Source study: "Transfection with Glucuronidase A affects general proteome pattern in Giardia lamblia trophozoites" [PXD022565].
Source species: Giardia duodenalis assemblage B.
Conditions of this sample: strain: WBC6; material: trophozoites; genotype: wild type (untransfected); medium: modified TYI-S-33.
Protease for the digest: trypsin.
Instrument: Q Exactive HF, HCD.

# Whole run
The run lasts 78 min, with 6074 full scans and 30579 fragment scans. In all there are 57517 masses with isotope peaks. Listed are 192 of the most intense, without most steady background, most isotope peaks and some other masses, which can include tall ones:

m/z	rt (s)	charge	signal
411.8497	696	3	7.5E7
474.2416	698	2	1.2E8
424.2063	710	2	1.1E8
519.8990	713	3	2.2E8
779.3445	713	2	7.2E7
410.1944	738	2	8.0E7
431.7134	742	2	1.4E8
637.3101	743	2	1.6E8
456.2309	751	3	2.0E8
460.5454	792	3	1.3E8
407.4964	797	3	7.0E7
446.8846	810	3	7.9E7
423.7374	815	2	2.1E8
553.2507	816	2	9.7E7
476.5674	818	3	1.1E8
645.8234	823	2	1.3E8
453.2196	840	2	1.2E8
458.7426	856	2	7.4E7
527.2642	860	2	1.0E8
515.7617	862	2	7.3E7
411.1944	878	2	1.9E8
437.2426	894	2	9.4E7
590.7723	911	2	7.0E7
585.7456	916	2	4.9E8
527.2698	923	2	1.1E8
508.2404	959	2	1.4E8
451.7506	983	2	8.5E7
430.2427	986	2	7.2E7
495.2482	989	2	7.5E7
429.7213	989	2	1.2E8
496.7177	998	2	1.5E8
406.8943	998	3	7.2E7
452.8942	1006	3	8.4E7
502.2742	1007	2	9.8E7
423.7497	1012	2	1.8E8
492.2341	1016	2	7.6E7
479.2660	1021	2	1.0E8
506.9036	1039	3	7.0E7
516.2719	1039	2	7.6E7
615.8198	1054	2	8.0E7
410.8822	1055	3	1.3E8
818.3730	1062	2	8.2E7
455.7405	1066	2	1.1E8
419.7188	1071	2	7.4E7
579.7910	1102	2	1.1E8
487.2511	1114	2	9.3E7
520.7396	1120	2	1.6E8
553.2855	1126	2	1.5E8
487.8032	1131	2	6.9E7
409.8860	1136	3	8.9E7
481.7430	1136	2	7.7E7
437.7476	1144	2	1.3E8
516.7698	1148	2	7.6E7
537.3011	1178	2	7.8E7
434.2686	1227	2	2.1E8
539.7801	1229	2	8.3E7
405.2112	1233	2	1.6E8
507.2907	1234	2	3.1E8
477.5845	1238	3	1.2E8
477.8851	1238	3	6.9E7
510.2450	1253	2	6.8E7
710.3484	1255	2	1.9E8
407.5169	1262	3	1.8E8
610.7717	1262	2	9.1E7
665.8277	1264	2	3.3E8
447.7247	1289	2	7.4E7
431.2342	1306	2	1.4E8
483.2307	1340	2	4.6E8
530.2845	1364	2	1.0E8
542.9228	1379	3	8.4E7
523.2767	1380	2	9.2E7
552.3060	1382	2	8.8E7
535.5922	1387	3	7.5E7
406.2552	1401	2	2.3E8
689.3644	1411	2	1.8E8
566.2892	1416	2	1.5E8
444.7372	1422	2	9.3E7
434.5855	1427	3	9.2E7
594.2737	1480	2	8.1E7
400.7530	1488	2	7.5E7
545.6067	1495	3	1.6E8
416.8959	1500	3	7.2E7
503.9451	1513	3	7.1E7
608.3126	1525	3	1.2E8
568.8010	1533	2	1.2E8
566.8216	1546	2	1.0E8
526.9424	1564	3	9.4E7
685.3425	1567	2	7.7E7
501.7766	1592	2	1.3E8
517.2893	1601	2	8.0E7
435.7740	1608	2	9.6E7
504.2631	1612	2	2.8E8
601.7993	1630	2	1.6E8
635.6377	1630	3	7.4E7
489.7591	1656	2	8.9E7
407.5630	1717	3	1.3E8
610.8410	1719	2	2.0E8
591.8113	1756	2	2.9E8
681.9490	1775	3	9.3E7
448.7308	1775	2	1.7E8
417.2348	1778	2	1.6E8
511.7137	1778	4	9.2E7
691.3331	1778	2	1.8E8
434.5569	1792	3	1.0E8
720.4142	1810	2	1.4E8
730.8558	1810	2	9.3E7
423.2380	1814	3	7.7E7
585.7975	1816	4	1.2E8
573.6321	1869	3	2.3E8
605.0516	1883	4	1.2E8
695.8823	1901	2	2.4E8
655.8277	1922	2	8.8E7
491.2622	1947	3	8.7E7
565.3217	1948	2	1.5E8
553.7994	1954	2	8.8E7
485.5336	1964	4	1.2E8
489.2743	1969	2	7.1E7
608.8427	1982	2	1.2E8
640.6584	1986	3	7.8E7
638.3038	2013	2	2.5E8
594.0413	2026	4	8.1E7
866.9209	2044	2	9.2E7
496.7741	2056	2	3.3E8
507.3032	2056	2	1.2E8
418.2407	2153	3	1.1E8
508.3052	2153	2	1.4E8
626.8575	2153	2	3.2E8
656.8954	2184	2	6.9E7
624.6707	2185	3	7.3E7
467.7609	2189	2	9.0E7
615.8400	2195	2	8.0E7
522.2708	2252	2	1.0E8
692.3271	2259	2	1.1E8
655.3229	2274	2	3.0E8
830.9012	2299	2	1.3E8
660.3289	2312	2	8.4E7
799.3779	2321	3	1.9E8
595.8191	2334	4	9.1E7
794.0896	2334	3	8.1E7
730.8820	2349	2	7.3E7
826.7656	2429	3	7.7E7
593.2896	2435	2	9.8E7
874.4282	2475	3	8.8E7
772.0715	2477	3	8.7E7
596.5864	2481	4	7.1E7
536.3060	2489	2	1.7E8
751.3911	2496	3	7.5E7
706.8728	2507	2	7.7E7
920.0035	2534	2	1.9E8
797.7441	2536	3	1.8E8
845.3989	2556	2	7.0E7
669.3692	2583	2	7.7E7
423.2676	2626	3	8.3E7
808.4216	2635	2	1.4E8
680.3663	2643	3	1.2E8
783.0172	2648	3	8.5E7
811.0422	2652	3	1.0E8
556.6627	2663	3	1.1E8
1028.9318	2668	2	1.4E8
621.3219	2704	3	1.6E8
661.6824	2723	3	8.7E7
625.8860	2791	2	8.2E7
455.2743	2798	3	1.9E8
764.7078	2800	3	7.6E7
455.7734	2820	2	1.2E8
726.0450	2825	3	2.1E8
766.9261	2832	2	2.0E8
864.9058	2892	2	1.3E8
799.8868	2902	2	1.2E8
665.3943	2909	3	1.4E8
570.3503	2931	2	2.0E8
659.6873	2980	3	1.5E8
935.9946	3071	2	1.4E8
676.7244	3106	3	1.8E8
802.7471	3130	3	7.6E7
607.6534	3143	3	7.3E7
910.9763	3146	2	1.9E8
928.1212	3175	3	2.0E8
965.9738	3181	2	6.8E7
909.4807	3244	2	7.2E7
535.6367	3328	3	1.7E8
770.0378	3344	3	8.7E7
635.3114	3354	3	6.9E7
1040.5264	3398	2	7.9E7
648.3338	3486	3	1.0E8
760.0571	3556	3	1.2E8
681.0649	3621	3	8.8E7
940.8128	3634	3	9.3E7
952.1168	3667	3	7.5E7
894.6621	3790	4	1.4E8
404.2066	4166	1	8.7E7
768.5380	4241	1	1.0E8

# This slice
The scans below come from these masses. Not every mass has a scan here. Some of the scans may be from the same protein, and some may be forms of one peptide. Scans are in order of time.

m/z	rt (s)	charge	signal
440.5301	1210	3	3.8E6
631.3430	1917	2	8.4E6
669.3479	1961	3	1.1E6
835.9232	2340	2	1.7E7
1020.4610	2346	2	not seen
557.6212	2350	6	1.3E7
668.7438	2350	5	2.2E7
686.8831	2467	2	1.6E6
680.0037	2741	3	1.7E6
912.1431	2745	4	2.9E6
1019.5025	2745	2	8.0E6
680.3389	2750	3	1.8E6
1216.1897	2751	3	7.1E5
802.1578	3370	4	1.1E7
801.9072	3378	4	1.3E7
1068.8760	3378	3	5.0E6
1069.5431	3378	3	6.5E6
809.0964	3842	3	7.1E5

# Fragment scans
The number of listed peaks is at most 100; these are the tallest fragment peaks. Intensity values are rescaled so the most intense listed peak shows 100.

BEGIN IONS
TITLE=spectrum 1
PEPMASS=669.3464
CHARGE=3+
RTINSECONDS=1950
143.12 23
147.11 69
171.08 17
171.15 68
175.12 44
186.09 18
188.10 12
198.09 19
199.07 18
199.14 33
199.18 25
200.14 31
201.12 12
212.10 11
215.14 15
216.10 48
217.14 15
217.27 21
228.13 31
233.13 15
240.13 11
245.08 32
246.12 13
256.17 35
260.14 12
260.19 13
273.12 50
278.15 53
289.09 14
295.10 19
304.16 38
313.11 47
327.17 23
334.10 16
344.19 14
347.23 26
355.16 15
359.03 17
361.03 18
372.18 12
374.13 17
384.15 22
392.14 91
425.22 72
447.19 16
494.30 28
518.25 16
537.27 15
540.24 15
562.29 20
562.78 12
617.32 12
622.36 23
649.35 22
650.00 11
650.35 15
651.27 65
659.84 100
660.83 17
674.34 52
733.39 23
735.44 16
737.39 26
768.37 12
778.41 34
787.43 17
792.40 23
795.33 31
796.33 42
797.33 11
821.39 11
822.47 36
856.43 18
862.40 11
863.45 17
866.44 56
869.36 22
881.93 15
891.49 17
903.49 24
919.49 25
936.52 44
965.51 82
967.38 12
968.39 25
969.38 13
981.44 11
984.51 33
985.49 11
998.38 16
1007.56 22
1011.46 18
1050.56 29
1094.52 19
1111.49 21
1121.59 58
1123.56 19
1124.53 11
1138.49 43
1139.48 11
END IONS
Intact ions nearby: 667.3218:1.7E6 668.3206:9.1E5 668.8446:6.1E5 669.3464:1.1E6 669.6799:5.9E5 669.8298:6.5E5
ID: not identified
Several fragments fit a peptide of similar m/z: QSNANSLQFSLK/2 at m/z 668.85, with y1 147.11, b2 216.10, y2 260.19, y3 347.23, y4 494.30, y5 622.36, y6 735.44, y7 822.47, y8 936.52, y9 1007.56, y10 1121.59

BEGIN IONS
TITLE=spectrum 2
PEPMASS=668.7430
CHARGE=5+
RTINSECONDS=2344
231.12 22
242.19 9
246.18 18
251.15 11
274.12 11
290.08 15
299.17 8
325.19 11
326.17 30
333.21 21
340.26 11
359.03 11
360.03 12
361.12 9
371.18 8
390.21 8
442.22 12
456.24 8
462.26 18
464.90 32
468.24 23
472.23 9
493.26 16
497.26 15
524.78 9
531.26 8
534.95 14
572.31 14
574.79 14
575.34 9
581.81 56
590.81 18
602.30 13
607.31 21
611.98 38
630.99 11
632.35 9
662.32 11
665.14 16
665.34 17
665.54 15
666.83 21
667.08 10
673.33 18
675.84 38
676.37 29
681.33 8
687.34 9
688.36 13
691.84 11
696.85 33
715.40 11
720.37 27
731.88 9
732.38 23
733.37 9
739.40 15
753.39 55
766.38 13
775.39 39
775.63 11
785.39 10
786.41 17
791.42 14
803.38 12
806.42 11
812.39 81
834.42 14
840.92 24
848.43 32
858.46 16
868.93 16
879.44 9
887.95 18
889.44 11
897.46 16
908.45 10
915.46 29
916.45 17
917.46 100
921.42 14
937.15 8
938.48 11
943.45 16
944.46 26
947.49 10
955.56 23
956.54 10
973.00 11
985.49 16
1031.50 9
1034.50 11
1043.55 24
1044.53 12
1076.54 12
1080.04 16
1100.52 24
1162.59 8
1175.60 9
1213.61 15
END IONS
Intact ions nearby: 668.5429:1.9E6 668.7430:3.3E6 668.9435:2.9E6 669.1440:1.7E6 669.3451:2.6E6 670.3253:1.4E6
ID: KLC[Carbamidomethyl]EAALEKHPDIPIC[Carbamidomethyl]IHLDHGDTLESVK selected as M+1 0.99
What each peak is:
- 242.19: b2
- 246.18: y2
- 251.15: int. IH
- 274.12: int. LC[Carbamidomethyl]
- 290.08: int. C[Carbamidomethyl]E
- 326.17: int. PDI
- 333.21: y3
- 361.12: int. C[Carbamidomethyl]EA
- 371.18: int. PIC[Carbamidomethyl]
- 462.26: y4
- 464.90: b12(3+)
- 493.26: y9(2+)
- 531.26: b4
- 534.95: b14(3+)
- 575.34: y5
- 581.81: b10-18(2+)
- 590.81: b10(2+)
- 602.30: b5
- 607.31: y11(2+)
- 611.98: y16(3+)
- 665.14: parent-17(5+)
- 665.34: parent-17(5+) 13C
- 665.54: parent-17(5+) 13C2
- 666.83: y12-18(2+)
- 673.33: b6
- 675.84: y12(2+)
- 696.85: b12(2+)
- 720.37: y19(3+)
- 732.38: y13(2+)
- 753.39: b13(2+)
- 786.41: b7
- 791.42: y7
- 803.38: y14-18(2+)
- 812.39: y14(2+)
- 848.43: y8
- 858.46: b15(2+)
- 868.93: y15(2+)
- 897.46: b8-18
- 908.45: y16-18(2+)
- 915.46: b8
- 917.46: y16(2+)
- 938.48: b16(2+)
- 985.49: y9
- 1043.55: b9
- 1080.04: y19(2+)
- 1100.52: y10
- 1162.59: b10-18
- 1213.61: y11

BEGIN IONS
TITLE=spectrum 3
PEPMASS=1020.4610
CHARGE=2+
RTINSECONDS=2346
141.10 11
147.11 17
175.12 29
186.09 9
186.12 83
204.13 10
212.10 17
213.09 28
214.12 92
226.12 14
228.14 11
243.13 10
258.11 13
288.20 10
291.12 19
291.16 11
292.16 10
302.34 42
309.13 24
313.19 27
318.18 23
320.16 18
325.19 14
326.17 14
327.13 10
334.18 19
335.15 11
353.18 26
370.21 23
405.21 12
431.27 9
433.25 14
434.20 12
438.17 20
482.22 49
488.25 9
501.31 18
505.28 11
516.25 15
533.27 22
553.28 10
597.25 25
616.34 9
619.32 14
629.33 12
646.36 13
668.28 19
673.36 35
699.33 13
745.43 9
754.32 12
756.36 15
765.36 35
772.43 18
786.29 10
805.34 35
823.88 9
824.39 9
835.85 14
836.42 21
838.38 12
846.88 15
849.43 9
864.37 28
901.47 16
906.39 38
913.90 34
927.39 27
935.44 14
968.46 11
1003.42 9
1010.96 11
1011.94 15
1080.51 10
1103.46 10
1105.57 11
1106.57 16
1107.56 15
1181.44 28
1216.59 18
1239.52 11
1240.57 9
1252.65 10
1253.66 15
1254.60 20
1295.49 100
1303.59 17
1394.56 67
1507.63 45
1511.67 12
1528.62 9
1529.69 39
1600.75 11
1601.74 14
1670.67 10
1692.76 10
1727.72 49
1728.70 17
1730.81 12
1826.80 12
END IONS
ID: NVVGYLVNC[Carbamidomethyl]DTHADFC[Carbamidomethyl]R 0.99
What each peak is:
- 175.12: y1
- 186.12: a2
- 214.12: b2
- 313.19: b3
- 320.16: int. VGY
- 334.18: int. GYL
- 335.15: y2
- 353.18: b4-17
- 370.21: b4
- 482.22: y3
- 505.28: a5
- 516.25: b5-17
- 533.27: b5
- 597.25: y4
- 629.33: b6-17
- 646.36: b6
- 668.28: y5
- 745.43: b7
- 754.32: y12(2+)
- 805.34: y6
- 835.85: y13(2+)
- 864.37: y14(2+)
- 906.39: y7
- 913.90: y15(2+)
- 1011.94: parent-17(2+)
- 1181.44: y9
- 1295.49: y10
- 1394.56: y11
- 1507.63: y12
- 1727.72: y14
- 1826.80: y15

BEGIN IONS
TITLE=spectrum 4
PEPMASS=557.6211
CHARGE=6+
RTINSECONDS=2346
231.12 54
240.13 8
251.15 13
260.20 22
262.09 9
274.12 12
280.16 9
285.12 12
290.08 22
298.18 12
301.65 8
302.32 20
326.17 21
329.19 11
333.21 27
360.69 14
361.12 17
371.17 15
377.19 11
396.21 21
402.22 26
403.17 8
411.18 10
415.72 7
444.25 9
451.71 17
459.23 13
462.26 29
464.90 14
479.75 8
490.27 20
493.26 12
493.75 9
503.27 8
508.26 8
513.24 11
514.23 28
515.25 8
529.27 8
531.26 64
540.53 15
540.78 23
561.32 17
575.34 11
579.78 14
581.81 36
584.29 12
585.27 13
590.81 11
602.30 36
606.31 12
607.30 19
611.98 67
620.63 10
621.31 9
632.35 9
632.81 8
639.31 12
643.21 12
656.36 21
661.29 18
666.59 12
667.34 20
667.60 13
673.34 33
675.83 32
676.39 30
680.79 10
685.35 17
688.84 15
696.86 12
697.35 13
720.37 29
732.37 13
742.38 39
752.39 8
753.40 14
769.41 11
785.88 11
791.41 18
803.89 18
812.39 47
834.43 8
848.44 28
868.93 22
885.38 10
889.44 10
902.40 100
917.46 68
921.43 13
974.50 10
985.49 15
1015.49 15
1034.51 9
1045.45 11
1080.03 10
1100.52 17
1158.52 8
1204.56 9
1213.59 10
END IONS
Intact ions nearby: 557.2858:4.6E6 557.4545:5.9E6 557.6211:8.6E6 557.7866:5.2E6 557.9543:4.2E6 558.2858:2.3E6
ID: KLC[Carbamidomethyl]EAALEKHPDIPIC[Carbamidomethyl]IHLDHGDTLESVK selected as M+2 0.99
What each peak is:
- 251.15: int. IH
- 262.09: int. C[Carbamidomethyl]E-28
- 274.12: int. LC[Carbamidomethyl]
- 290.08: int. C[Carbamidomethyl]E
- 301.65: b5(2+)
- 326.17: int. PDI
- 333.21: y3
- 361.12: int. C[Carbamidomethyl]EA
- 371.17: int. PIC[Carbamidomethyl]
- 396.21: y7(2+)
- 402.22: b3
- 403.17: int. LC[Carbamidomethyl]E
- 411.18: int. C[Carbamidomethyl]IH
- 415.72: y8-18(2+)
- 444.25: y4-18
- 462.26: y4
- 464.90: b12(3+)
- 493.26: y9(2+)
- 503.27: a4
- 513.24: b4-18
- 514.23: b4-17
- 531.26: b4
- 575.34: y5
- 581.81: b10-18(2+)
- 584.29: b5-18
- 585.27: b5-17
- 590.81: b10(2+)
- 602.30: b5
- 607.30: y11(2+)
- 611.98: y16(3+)
- 673.34: b6
- 675.83: y12(2+)
- 676.39: y6
- 696.86: b12(2+)
- 697.35: b12(2+) 13C
- 720.37: y19(3+)
- 732.37: y13(2+)
- 753.40: b13(2+)
- 791.41: y7
- 803.89: y14-17(2+)
- 812.39: y14(2+)
- 848.44: y8
- 868.93: y15(2+)
- 889.44: y23(3+)
- 917.46: y16(2+)
- 985.49: y9
- 1080.03: y19(2+)
- 1100.52: y10
- 1213.59: y11

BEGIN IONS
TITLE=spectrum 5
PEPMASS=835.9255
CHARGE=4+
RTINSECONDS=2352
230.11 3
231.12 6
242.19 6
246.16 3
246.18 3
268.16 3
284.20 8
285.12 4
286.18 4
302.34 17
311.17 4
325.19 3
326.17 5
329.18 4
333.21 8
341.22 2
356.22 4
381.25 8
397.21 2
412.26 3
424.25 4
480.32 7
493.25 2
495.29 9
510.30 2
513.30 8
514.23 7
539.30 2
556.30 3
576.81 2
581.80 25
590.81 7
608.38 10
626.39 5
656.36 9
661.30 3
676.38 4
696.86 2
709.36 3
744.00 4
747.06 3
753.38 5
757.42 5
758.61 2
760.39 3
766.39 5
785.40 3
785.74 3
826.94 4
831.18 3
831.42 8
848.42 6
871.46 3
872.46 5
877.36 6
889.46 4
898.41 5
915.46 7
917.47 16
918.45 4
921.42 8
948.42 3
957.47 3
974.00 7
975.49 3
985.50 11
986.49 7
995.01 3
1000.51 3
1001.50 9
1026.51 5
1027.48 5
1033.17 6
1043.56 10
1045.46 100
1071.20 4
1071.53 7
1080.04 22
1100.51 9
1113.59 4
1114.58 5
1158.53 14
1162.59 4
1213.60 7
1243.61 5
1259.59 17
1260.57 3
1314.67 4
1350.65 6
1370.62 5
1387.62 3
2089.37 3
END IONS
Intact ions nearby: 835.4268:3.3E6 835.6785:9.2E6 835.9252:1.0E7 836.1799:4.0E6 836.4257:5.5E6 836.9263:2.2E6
ID: KLC[Carbamidomethyl]EAALEKHPDIPIC[Carbamidomethyl]IHLDHGDTLESVK selected as M+2 0.99
What each peak is:
- 242.19: b2
- 246.18: y2
- 326.17: int. PDI
- 333.21: y3
- 493.25: y9(2+)
- 514.23: b4-17
- 581.80: b10-18(2+)
- 590.81: b10(2+)
- 676.38: y6
- 696.86: b12(2+)
- 709.36: b18(3+)
- 747.06: b19(3+)
- 753.38: b13(2+)
- 785.40: b20(3+)
- 831.18: parent-17(4+)
- 831.42: y8-17
- 848.42: y8
- 889.46: y23(3+)
- 915.46: b8
- 917.47: y16(2+)
- 974.00: y17(2+)
- 985.50: y9
- 986.49: b17-17(2+)
- 995.01: b17(2+)
- 1026.51: b9-17
- 1033.17: y27(3+)
- 1043.56: b9
- 1071.53: y19-17(2+)
- 1080.04: y19(2+)
- 1100.51: y10
- 1162.59: b10-18
- 1213.60: y11
- 1350.65: y12

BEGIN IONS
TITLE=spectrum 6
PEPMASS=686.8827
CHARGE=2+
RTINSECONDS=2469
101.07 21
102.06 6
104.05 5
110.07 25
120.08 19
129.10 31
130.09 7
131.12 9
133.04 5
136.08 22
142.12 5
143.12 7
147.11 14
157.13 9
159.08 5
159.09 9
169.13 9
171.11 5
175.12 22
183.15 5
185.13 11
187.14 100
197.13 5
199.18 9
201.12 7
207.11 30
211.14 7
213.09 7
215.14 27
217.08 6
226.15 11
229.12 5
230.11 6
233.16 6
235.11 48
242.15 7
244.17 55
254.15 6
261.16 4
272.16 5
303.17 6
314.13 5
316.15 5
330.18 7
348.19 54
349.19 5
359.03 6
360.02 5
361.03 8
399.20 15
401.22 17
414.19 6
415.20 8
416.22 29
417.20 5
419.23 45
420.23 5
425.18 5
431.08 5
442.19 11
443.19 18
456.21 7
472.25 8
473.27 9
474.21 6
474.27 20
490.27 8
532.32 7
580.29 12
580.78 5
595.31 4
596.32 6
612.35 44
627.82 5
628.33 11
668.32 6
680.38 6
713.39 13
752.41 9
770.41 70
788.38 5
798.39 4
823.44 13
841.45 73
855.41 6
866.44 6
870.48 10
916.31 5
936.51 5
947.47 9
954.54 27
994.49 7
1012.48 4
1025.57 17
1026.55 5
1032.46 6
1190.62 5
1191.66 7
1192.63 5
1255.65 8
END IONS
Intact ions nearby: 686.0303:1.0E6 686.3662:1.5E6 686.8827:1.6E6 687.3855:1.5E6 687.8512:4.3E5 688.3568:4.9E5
ID: SFLAIAGTPVPGSR 0.99
What each peak is:
- 120.08: imm. F
- 157.13: int. LA-28
- 159.08: int. GT
- 169.13: int. PV-28
- 175.12: y1
- 185.13: int. LA
- 197.13: int. PV
- 207.11: a2
- 230.11: int. AGT
- 235.11: b2
- 242.15: int. IAG
- 254.15: int. VPG
- 330.18: b3-18
- 348.19: b3
- 399.20: y4-17
- 401.22: b4-18
- 416.22: y4
- 419.23: b4
- 532.32: b5
- 612.35: y6
- 713.39: y7
- 752.41: y8-18
- 770.41: y8
- 823.44: y9-18
- 841.45: y9
- 954.54: y10
- 1025.57: y11

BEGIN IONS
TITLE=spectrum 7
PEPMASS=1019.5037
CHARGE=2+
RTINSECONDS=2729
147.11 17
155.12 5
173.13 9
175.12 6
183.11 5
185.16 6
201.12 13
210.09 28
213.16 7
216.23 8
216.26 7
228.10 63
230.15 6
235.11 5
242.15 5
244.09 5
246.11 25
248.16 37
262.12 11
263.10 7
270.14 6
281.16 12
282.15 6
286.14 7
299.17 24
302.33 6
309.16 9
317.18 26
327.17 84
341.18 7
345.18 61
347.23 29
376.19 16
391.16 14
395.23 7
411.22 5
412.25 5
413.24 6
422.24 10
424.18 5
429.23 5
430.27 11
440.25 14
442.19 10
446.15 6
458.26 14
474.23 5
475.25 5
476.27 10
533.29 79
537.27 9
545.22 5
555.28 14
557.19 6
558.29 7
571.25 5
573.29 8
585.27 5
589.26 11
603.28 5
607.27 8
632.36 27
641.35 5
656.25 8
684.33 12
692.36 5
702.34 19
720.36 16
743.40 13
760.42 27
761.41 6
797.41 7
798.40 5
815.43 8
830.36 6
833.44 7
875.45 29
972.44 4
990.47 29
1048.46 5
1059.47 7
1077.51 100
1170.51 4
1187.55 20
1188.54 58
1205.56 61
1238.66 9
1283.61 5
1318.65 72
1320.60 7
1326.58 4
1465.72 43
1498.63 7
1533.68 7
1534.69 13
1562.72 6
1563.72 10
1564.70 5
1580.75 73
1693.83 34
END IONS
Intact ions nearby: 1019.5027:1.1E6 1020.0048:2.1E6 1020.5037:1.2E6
ID: GSTVIDFLQSDDQVGEVTK 0.99
What each peak is:
- 147.11: y1
- 173.13: int. TV-28
- 183.11: int. TV-18
- 185.16: int. VI-28
- 201.12: int. TV
- 213.16: int. VI
- 228.10: b3-18
- 230.15: y2-18
- 235.11: int. DF-28
- 242.15: int. LQ
- 244.09: int. DQ
- 246.11: b3
- 248.16: y2
- 263.10: int. DF
- 286.14: int. VGE
- 317.18: a4
- 327.17: b4-18
- 345.18: b4
- 347.23: y3
- 376.19: int. IDF
- 430.27: a5
- 440.25: b5-18
- 446.15: int. QSDD
- 458.26: b5
- 475.25: int. VIDF
- 476.27: y4
- 533.29: y5
- 555.28: b6-18
- 573.29: b6
- 603.28: y11(2+)
- 632.36: y6
- 692.36: a7
- 702.34: b7-18
- 720.36: b7
- 743.40: y7-17
- 760.42: y7
- 815.43: b8-18
- 833.44: b8
- 875.45: y8
- 990.47: y9
- 1077.51: y10
- 1187.55: y11-18
- 1188.54: y11-17
- 1205.56: y11
- 1318.65: y12
- 1465.72: y13
- 1562.72: b15
- 1563.72: y14-17
- 1580.75: y14
- 1693.83: y15

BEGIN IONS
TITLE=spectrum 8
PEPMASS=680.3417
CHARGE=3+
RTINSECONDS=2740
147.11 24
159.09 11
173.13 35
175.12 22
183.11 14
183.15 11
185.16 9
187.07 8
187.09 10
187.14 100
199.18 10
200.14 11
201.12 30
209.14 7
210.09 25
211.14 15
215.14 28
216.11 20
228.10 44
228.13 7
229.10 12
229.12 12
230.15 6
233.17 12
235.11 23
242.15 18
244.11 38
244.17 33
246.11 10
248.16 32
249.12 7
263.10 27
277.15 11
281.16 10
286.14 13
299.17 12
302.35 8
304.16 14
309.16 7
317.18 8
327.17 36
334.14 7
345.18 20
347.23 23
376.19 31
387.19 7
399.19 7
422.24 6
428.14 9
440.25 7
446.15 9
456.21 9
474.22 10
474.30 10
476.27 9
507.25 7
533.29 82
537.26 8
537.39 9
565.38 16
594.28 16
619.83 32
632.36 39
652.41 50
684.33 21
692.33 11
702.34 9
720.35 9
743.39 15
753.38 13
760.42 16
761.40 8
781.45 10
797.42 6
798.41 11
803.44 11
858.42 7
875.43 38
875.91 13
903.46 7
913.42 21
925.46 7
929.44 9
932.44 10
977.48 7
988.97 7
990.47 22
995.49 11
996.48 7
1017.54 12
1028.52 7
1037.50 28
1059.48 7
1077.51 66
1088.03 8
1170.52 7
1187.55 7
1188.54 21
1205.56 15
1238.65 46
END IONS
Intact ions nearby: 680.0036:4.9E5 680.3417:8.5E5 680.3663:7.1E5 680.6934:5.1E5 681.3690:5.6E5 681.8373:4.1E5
ID: GSTVIDFLQSDDQVGEVTK selected as M+1 0.99
What each peak is:
- 147.11: y1
- 228.10: b3-18
- 230.15: y2-18
- 246.11: b3
- 248.16: y2
- 286.14: int. VGE
- 317.18: a4
- 327.17: b4-18
- 345.18: b4
- 347.23: y3
- 376.19: int. IDF
- 387.19: int. GEVT
- 440.25: b5-18
- 446.15: int. QSDD
- 476.27: y4
- 533.29: y5
- 594.28: y11-18(2+)
- 632.36: y6
- 702.34: b7-18
- 720.35: b7
- 743.39: y7-17
- 760.42: y7
- 858.42: y8-17
- 990.47: y9
- 1077.51: y10
- 1187.55: y11-18
- 1188.54: y11-17
- 1205.56: y11

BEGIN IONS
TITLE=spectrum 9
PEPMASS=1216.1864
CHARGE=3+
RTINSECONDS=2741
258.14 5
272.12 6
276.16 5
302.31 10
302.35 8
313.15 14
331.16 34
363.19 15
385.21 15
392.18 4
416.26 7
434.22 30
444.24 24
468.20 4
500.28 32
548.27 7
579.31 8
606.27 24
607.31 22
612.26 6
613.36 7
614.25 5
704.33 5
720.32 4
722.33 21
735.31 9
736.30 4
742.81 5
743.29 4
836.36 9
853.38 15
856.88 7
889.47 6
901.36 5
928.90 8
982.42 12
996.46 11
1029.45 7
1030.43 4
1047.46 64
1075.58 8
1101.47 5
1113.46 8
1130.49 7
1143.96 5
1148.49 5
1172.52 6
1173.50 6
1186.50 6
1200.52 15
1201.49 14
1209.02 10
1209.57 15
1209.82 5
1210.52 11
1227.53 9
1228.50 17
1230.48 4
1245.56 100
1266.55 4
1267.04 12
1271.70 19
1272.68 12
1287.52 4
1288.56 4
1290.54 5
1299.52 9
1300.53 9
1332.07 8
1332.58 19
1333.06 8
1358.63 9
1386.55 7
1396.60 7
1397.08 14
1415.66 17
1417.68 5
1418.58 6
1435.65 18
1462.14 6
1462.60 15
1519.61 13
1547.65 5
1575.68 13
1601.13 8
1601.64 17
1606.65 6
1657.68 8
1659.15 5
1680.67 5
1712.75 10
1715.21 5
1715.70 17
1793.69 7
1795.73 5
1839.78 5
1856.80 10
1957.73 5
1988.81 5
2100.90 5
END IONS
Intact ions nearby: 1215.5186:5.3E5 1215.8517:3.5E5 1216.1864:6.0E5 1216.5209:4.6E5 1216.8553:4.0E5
ID: SKDLYDMEMDASSALMGSHC[Carbamidomethyl]GLPTPNTEGDASEK selected as M+2 0.99
What each peak is:
- 258.14: y2-18
- 276.16: y2
- 313.15: b3-18
- 331.16: b3
- 363.19: y3
- 392.18: int. DLY
- 434.22: y4
- 444.24: b4
- 468.20: int. HC[Carbamidomethyl]GL
- 579.31: a5
- 606.27: y6
- 607.31: b5
- 704.33: b6-18
- 722.33: b6
- 735.31: y7
- 836.36: y8
- 853.38: b7
- 856.88: y16(2+)
- 928.90: y18(2+)
- 982.42: b8
- 1029.45: y10-18
- 1030.43: y10-17
- 1047.46: y10
- 1113.46: b9
- 1130.49: y11-18
- 1143.96: b21(2+)
- 1148.49: y11
- 1173.50: y23(2+)
- 1186.50: y33(3+)
- 1200.52: b22(2+)
- 1209.02: y24(2+)
- 1227.53: y12-18
- 1245.56: y12
- 1266.55: y25(2+)
- 1267.04: y25(2+) 13C
- 1290.54: b24-18(2+)
- 1299.52: b11
- 1300.53: b11 13C
- 1332.07: y26(2+)
- 1332.58: y26(2+) 13C
- 1358.63: y13
- 1386.55: b12
- 1396.60: y27(2+)
- 1415.66: y14
- 1519.61: y29(2+)
- 1575.68: y15
- 1601.13: y30(2+)
- 1601.64: y30(2+) 13C
- 1657.68: b15
- 1712.75: y16
- 1715.21: y32(2+)
- 1839.78: y18-17
- 1856.80: y18

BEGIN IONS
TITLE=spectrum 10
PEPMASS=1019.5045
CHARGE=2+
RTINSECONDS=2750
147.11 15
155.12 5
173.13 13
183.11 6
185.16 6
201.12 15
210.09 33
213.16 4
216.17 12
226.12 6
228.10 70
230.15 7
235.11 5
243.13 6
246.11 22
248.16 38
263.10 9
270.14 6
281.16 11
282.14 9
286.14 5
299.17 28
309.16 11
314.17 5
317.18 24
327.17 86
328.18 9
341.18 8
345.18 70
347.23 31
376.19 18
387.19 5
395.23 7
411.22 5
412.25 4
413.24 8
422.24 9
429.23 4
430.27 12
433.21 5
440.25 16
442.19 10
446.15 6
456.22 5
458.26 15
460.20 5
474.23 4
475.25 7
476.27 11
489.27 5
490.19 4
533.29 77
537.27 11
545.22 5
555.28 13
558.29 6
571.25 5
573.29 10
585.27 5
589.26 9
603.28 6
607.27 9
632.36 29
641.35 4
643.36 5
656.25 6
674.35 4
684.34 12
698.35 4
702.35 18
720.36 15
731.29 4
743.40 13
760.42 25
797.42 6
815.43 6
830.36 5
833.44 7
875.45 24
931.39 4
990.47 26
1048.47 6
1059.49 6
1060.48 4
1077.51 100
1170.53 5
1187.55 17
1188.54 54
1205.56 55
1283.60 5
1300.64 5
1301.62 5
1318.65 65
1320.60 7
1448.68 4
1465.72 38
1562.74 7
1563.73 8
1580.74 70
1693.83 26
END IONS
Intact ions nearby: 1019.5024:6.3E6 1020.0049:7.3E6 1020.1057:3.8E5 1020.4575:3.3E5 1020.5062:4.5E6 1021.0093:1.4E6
Same precursor as scan 7 and at about the same time. Recurring here: scan 7's y9, y10, y11, y11(2+), y12, y13, y14 and y15.
ID: GSTVIDFLQSDDQVGEVTK 0.99
What each peak is:
- 147.11: y1
- 173.13: int. TV-28
- 183.11: int. TV-18
- 185.16: int. VI-28
- 201.12: int. TV
- 213.16: int. VI
- 228.10: b3-18
- 230.15: y2-18
- 235.11: int. DF-28
- 246.11: b3
- 248.16: y2
- 263.10: int. DF
- 286.14: int. VGE
- 317.18: a4
- 327.17: b4-18
- 345.18: b4
- 347.23: y3
- 376.19: int. IDF
- 387.19: int. GEVT
- 430.27: a5
- 440.25: b5-18
- 446.15: int. QSDD
- 458.26: b5
- 475.25: int. VIDF
- 476.27: y4
- 489.27: int. IDFL
- 533.29: y5
- 555.28: b6-18
- 573.29: b6
- 603.28: y11(2+)
- 632.36: y6
- 702.35: b7-18
- 720.36: b7
- 743.40: y7-17
- 760.42: y7
- 815.43: b8-18
- 833.44: b8
- 875.45: y8
- 990.47: y9
- 1059.49: y10-18
- 1060.48: y10-17
- 1077.51: y10
- 1187.55: y11-18
- 1188.54: y11-17
- 1205.56: y11
- 1300.64: y12-18
- 1301.62: y12-17
- 1318.65: y12
- 1448.68: y13-17
- 1465.72: y13
- 1562.74: b15
- 1563.73: b15 13C
- 1580.74: y14
- 1693.83: y15

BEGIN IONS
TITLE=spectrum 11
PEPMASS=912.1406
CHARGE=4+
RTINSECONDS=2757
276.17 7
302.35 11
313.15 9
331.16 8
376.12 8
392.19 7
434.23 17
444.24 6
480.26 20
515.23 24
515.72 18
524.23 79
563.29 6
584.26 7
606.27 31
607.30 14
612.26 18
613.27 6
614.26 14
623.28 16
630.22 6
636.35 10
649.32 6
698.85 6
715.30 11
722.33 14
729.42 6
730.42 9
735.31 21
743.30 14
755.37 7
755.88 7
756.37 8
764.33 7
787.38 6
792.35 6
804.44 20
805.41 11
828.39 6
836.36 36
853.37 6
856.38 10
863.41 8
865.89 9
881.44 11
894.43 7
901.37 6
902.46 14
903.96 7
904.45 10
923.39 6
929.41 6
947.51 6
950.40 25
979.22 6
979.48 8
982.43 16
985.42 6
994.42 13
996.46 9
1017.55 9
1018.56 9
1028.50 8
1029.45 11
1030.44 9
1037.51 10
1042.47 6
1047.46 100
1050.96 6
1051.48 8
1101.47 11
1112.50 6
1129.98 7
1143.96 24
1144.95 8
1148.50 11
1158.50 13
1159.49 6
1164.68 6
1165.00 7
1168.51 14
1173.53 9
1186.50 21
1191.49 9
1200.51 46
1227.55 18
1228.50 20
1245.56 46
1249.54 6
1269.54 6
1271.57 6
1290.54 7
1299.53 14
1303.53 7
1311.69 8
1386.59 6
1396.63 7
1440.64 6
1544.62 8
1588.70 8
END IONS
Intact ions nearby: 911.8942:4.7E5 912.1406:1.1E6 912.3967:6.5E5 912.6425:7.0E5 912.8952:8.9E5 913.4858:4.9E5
ID: SKDLYDMEMDASSALMGSHC[Carbamidomethyl]GLPTPNTEGDASEK selected as M+1 0.99
What each peak is:
- 313.15: b3-18
- 331.16: b3
- 376.12: int. DME
- 434.23: y4
- 444.24: b4
- 515.23: y10-18(2+)
- 515.72: y10-17(2+)
- 524.23: y10(2+)
- 606.27: y6
- 607.30: b5
- 623.28: y12(2+)
- 722.33: b6
- 735.31: y7
- 836.36: y8
- 853.37: b7
- 923.39: b17(2+)
- 950.40: y9
- 982.43: b8
- 985.42: y19-18(2+)
- 994.42: y19(2+)
- 1029.45: y10-18
- 1030.44: y10-17
- 1042.47: y20-17(2+)
- 1047.46: y10
- 1050.96: y20(2+)
- 1129.98: y22(2+)
- 1143.96: b21(2+)
- 1148.50: y11
- 1165.00: y23-17(2+)
- 1173.53: y23(2+)
- 1186.50: y33(3+)
- 1191.49: b22-18(2+)
- 1200.51: b22(2+)
- 1227.55: y12-18
- 1228.50: b10
- 1245.56: y12
- 1290.54: b24-18(2+)
- 1299.53: b11
- 1544.62: b14

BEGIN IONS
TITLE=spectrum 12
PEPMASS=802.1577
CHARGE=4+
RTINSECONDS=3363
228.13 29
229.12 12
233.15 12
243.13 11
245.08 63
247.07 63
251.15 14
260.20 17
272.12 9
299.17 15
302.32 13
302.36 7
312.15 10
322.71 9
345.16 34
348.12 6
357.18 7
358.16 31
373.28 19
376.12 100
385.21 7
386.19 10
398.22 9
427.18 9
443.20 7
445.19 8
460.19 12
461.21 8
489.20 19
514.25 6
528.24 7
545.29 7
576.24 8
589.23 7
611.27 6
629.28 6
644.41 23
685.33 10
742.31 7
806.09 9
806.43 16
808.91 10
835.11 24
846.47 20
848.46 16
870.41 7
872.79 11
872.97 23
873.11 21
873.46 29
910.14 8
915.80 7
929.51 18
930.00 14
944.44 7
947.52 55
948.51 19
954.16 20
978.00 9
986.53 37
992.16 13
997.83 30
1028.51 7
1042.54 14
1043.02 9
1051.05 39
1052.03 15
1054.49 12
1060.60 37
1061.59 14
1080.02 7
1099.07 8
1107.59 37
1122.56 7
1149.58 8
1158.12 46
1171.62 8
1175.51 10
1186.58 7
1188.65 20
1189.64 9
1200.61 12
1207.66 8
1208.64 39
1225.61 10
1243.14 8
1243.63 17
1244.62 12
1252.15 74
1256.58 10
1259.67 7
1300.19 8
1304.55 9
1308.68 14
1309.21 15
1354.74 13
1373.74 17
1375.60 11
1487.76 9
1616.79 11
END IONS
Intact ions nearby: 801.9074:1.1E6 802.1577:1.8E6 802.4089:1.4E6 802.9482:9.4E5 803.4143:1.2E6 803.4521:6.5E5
ID: NVMDELSTTLENLKENNAQLTSDRDILK selected as M+1 0.99
What each peak is:
- 228.13: int. NL
- 229.12: int. DI
- 243.13: int. EL
- 245.08: int. DE
- 247.07: int. MD
- 260.20: y2
- 322.71: y5(2+)
- 345.16: b3
- 357.18: int. LEN
- 358.16: int. DEL
- 373.28: y3
- 376.12: int. MDE
- 445.19: int. DELS
- 460.19: b4
- 489.20: int. MDEL
- 589.23: b5
- 644.41: y5
- 806.09: y21(3+)
- 806.43: y21(3+) 13C
- 808.91: y14(2+)
- 835.11: y22(3+)
- 846.47: y7
- 872.79: y23(3+)
- 872.97: y15(2+)
- 873.46: y15(2+) 13C
- 915.80: y24(3+)
- 929.51: y16(2+)
- 947.52: y8
- 954.16: y25(3+)
- 978.00: y17-17(2+)
- 986.53: y17(2+)
- 997.83: y26(3+)
- 1042.54: y18-17(2+)
- 1051.05: y18(2+)
- 1060.60: y9
- 1099.07: y19-17(2+)
- 1107.59: y19(2+)
- 1149.58: y20-17(2+)
- 1158.12: y20(2+)
- 1171.62: y10-17
- 1188.65: y10
- 1208.64: y21(2+)
- 1243.14: y22-18(2+)
- 1243.63: y22-17(2+)
- 1252.15: y22(2+)
- 1300.19: y23-17(2+)
- 1308.68: y23(2+)
- 1373.74: y12
- 1487.76: y13

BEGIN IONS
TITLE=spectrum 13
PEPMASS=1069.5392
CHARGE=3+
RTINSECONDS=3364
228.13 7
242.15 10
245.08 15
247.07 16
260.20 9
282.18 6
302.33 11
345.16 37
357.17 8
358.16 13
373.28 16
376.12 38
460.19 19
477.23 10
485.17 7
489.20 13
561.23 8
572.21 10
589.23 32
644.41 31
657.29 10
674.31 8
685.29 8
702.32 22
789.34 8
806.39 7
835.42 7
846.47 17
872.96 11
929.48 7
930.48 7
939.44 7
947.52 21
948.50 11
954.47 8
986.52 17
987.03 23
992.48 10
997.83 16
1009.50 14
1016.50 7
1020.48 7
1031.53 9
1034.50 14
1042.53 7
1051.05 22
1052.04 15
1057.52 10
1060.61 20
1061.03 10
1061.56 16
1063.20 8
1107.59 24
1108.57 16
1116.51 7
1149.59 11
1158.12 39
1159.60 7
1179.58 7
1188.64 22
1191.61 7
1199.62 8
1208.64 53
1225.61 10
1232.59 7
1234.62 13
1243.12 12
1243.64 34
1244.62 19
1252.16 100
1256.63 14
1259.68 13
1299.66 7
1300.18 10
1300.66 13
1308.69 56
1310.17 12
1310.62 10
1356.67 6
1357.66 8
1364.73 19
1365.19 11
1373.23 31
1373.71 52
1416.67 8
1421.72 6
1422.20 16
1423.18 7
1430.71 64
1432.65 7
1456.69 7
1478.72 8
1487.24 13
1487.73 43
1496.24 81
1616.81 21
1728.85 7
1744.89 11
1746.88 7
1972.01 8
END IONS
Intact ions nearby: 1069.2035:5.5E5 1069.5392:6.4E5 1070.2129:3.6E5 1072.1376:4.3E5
ID: NVMDELSTTLENLKENNAQLTSDRDILK selected as M+2 0.99
What each peak is:
- 228.13: int. NL
- 242.15: int. QL
- 245.08: int. DE
- 247.07: int. MD
- 260.20: y2
- 345.16: b3
- 357.17: int. LEN
- 358.16: int. DEL
- 373.28: y3
- 376.12: int. MDE
- 460.19: b4
- 489.20: int. MDEL
- 561.23: a5
- 572.21: b5-17
- 589.23: b5
- 644.41: y5
- 674.31: a6
- 685.29: b6-17
- 702.32: b6
- 789.34: b7
- 846.47: y7
- 872.96: y15(2+)
- 930.48: y8-17
- 947.52: y8
- 986.52: y17(2+)
- 997.83: y26(3+)
- 1042.53: y18-17(2+)
- 1051.05: y18(2+)
- 1060.61: y9
- 1063.20: parent-17(3+)
- 1107.59: y19(2+)
- 1149.59: y20-17(2+)
- 1158.12: y20(2+)
- 1188.64: y10
- 1199.62: y21-18(2+)
- 1208.64: y21(2+)
- 1243.12: y22-18(2+)
- 1243.64: y22-17(2+)
- 1252.16: y22(2+)
- 1259.68: y11
- 1300.18: y23-17(2+)
- 1308.69: y23(2+)
- 1364.73: y24-17(2+)
- 1373.23: y24(2+)
- 1416.67: b25(2+)
- 1421.72: y25-18(2+)
- 1422.20: y25-17(2+)
- 1430.71: y25(2+)
- 1487.24: y26-18(2+)
- 1487.73: y26-17(2+)
- 1496.24: y26(2+)
- 1616.81: y14
- 1744.89: y15

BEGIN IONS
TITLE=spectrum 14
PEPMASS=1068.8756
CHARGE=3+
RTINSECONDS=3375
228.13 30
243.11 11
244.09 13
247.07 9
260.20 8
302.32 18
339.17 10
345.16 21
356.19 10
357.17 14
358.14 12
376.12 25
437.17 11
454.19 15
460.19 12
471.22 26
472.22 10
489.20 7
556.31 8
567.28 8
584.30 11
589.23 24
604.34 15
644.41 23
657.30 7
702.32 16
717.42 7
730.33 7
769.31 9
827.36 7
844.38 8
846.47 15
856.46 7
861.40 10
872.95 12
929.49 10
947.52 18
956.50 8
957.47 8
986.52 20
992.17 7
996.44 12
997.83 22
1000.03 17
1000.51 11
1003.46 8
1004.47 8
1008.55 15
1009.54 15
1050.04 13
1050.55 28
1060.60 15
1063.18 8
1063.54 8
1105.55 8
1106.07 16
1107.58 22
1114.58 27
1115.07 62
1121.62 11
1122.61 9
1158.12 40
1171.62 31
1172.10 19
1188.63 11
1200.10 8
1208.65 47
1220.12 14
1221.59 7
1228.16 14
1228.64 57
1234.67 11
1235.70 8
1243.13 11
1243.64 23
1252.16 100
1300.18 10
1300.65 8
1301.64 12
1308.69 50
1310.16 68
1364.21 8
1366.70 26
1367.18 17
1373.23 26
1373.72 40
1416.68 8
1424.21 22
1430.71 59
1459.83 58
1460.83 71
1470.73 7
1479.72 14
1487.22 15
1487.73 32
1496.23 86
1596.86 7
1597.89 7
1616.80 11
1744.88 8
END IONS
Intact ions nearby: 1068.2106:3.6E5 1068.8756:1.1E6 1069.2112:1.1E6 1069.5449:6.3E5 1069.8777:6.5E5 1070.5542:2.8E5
ID: NVMDELSTTLENLKENNAQLTSDRDILK 0.99
What each peak is:
- 228.13: int. NL
- 244.09: int. EN
- 247.07: int. MD
- 260.20: y2
- 339.17: int. LEN-18
- 345.16: b3
- 357.17: int. LEN
- 358.14: int. ENN
- 376.12: int. MDE
- 460.19: b4
- 489.20: int. MDEL
- 589.23: b5
- 644.41: y5
- 702.32: b6
- 846.47: y7
- 872.95: y15(2+)
- 929.49: y16(2+)
- 947.52: y8
- 986.52: y17(2+)
- 997.83: y26(3+)
- 1060.60: y9
- 1063.18: parent-17(3+)
- 1107.58: y19(2+)
- 1158.12: y20(2+)
- 1171.62: y10-17
- 1200.10: y21-17(2+)
- 1208.65: y21(2+)
- 1243.13: y22-18(2+)
- 1243.64: y22-17(2+)
- 1252.16: y22(2+)
- 1300.18: y23-17(2+)
- 1308.69: y23(2+)
- 1364.21: y24-18(2+)
- 1373.23: y24(2+)
- 1373.72: y12
- 1416.68: b25(2+)
- 1430.71: y25(2+)
- 1470.73: y13-17
- 1487.22: y26-18(2+)
- 1487.73: y26-17(2+)
- 1496.23: y26(2+)
- 1616.80: y14

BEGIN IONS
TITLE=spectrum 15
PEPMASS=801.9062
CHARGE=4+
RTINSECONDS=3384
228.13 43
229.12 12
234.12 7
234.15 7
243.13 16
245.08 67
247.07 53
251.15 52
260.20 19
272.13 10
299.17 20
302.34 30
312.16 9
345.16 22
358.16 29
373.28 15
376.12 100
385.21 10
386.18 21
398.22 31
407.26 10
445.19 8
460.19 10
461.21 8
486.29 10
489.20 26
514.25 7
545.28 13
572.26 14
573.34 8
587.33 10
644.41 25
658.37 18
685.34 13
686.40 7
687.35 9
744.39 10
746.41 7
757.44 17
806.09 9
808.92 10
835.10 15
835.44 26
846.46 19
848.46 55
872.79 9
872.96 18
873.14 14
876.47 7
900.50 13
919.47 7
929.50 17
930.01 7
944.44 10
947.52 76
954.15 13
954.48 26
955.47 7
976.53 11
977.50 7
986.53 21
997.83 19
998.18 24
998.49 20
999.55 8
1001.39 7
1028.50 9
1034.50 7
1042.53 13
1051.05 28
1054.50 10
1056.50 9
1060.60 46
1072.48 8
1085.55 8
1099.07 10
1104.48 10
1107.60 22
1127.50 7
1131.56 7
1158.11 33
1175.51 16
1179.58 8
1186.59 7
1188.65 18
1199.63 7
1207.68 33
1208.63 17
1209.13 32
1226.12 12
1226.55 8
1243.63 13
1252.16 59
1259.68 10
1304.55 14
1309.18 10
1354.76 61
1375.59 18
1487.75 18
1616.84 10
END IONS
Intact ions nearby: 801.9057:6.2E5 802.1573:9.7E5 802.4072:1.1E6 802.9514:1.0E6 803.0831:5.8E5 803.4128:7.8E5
Same neutral mass as scan 14, in a different charge state and at about the same time. Shared peaks include scan 14's y15(2+), y16(2+), y17(2+), y19(2+), y20(2+), y21(2+), y22(2+) and y26(3+).
ID: NVMDELSTTLENLKENNAQLTSDRDILK 0.99
What each peak is:
- 260.20: y2
- 345.16: b3
- 358.16: int. DEL
- 373.28: y3
- 376.12: int. MDE
- 445.19: int. DELS
- 460.19: b4
- 489.20: int. MDEL
- 644.41: y5
- 744.39: y13(2+)
- 806.09: y21(3+)
- 808.92: y14(2+)
- 835.10: y22(3+)
- 835.44: y22(3+) 13C
- 846.46: y7
- 872.79: y23(3+)
- 872.96: y15(2+)
- 929.50: y16(2+)
- 947.52: y8
- 954.15: y25(3+)
- 954.48: y25(3+) 13C
- 977.50: y17-18(2+)
- 986.53: y17(2+)
- 997.83: y26(3+)
- 1042.53: y18-17(2+)
- 1051.05: y18(2+)
- 1060.60: y9
- 1099.07: y19-17(2+)
- 1107.60: y19(2+)
- 1158.11: y20(2+)
- 1188.65: y10
- 1199.63: y21-18(2+)
- 1208.63: y21(2+)
- 1209.13: y21(2+) 13C
- 1243.63: y22-17(2+)
- 1252.16: y22(2+)
- 1259.68: y11
- 1487.75: y26-17(2+)
- 1616.84: y14

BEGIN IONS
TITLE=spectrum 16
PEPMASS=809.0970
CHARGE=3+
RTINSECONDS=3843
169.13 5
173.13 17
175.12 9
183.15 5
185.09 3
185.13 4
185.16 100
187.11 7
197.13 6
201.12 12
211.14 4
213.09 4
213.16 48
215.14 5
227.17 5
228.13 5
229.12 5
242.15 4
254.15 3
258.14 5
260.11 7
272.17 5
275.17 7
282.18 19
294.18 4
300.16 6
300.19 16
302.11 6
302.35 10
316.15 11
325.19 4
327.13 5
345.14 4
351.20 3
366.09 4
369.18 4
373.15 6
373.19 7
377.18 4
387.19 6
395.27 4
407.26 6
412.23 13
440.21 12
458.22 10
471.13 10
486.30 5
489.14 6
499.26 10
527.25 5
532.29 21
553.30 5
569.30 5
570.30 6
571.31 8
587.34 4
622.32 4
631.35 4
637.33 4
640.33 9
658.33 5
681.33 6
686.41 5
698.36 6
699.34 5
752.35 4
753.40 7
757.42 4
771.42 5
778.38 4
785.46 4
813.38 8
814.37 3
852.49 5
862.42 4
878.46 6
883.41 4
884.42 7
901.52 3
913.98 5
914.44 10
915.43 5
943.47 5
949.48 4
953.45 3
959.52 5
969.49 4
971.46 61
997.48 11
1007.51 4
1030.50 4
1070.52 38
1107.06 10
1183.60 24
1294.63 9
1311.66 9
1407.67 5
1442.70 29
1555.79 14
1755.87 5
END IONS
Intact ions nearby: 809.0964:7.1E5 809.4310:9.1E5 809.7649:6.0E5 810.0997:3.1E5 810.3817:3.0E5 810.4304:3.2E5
ID: LVSLDAASLIMQLVGTDQASHQK 0.99
What each peak is:
- 173.13: int. SL-28
- 185.16: a2
- 187.11: int. VS
- 201.12: int. SL
- 213.16: b2
- 227.17: int. LI
- 229.12: int. LD
- 242.15: int. QL
- 258.14: y2-17
- 260.11: int. MQ
- 275.17: y2
- 282.18: b3-18
- 300.16: int. LDA
- 300.19: b3
- 316.15: int. SLD
- 327.13: int. TDQ-18
- 345.14: int. TDQ
- 373.19: int. IMQ
- 387.19: int. SLDA
- 395.27: b4-18
- 412.23: y3
- 499.26: y4
- 527.25: y10-17(2+)
- 570.30: y5
- 681.33: y6-17
- 698.36: y6
- 757.42: b8
- 813.38: y7
- 852.49: b9-18
- 878.46: y16(2+)
- 913.98: y17(2+)
- 914.44: y8
- 949.48: y18(2+)
- 953.45: y9-18
- 971.46: y9
- 1070.52: y10
- 1107.06: y21(2+)
- 1183.60: y11
- 1294.63: y12-17
- 1311.66: y12
- 1442.70: y13
- 1555.79: y14

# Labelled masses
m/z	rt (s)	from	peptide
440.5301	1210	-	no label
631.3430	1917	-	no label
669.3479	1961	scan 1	no label
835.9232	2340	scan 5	KLC[Carbamidomethyl]EAALEKHPDIPIC[Carbamidomethyl]IHLDHGDTLESVK selected as M+2
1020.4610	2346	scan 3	NVVGYLVNC[Carbamidomethyl]DTHADFC[Carbamidomethyl]R
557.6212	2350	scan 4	KLC[Carbamidomethyl]EAALEKHPDIPIC[Carbamidomethyl]IHLDHGDTLESVK selected as M+2
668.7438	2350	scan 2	KLC[Carbamidomethyl]EAALEKHPDIPIC[Carbamidomethyl]IHLDHGDTLESVK selected as M+1
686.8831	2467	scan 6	SFLAIAGTPVPGSR
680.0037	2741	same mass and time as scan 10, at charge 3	GSTVIDFLQSDDQVGEVTK
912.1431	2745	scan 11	SKDLYDMEMDASSALMGSHC[Carbamidomethyl]GLPTPNTEGDASEK selected as M+1
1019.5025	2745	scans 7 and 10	GSTVIDFLQSDDQVGEVTK
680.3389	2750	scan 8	GSTVIDFLQSDDQVGEVTK selected as M+1
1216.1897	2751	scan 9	SKDLYDMEMDASSALMGSHC[Carbamidomethyl]GLPTPNTEGDASEK selected as M+2
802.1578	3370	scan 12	NVMDELSTTLENLKENNAQLTSDRDILK selected as M+1
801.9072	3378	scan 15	NVMDELSTTLENLKENNAQLTSDRDILK
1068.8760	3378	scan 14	NVMDELSTTLENLKENNAQLTSDRDILK
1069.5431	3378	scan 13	NVMDELSTTLENLKENNAQLTSDRDILK selected as M+2
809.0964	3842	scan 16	LVSLDAASLIMQLVGTDQASHQK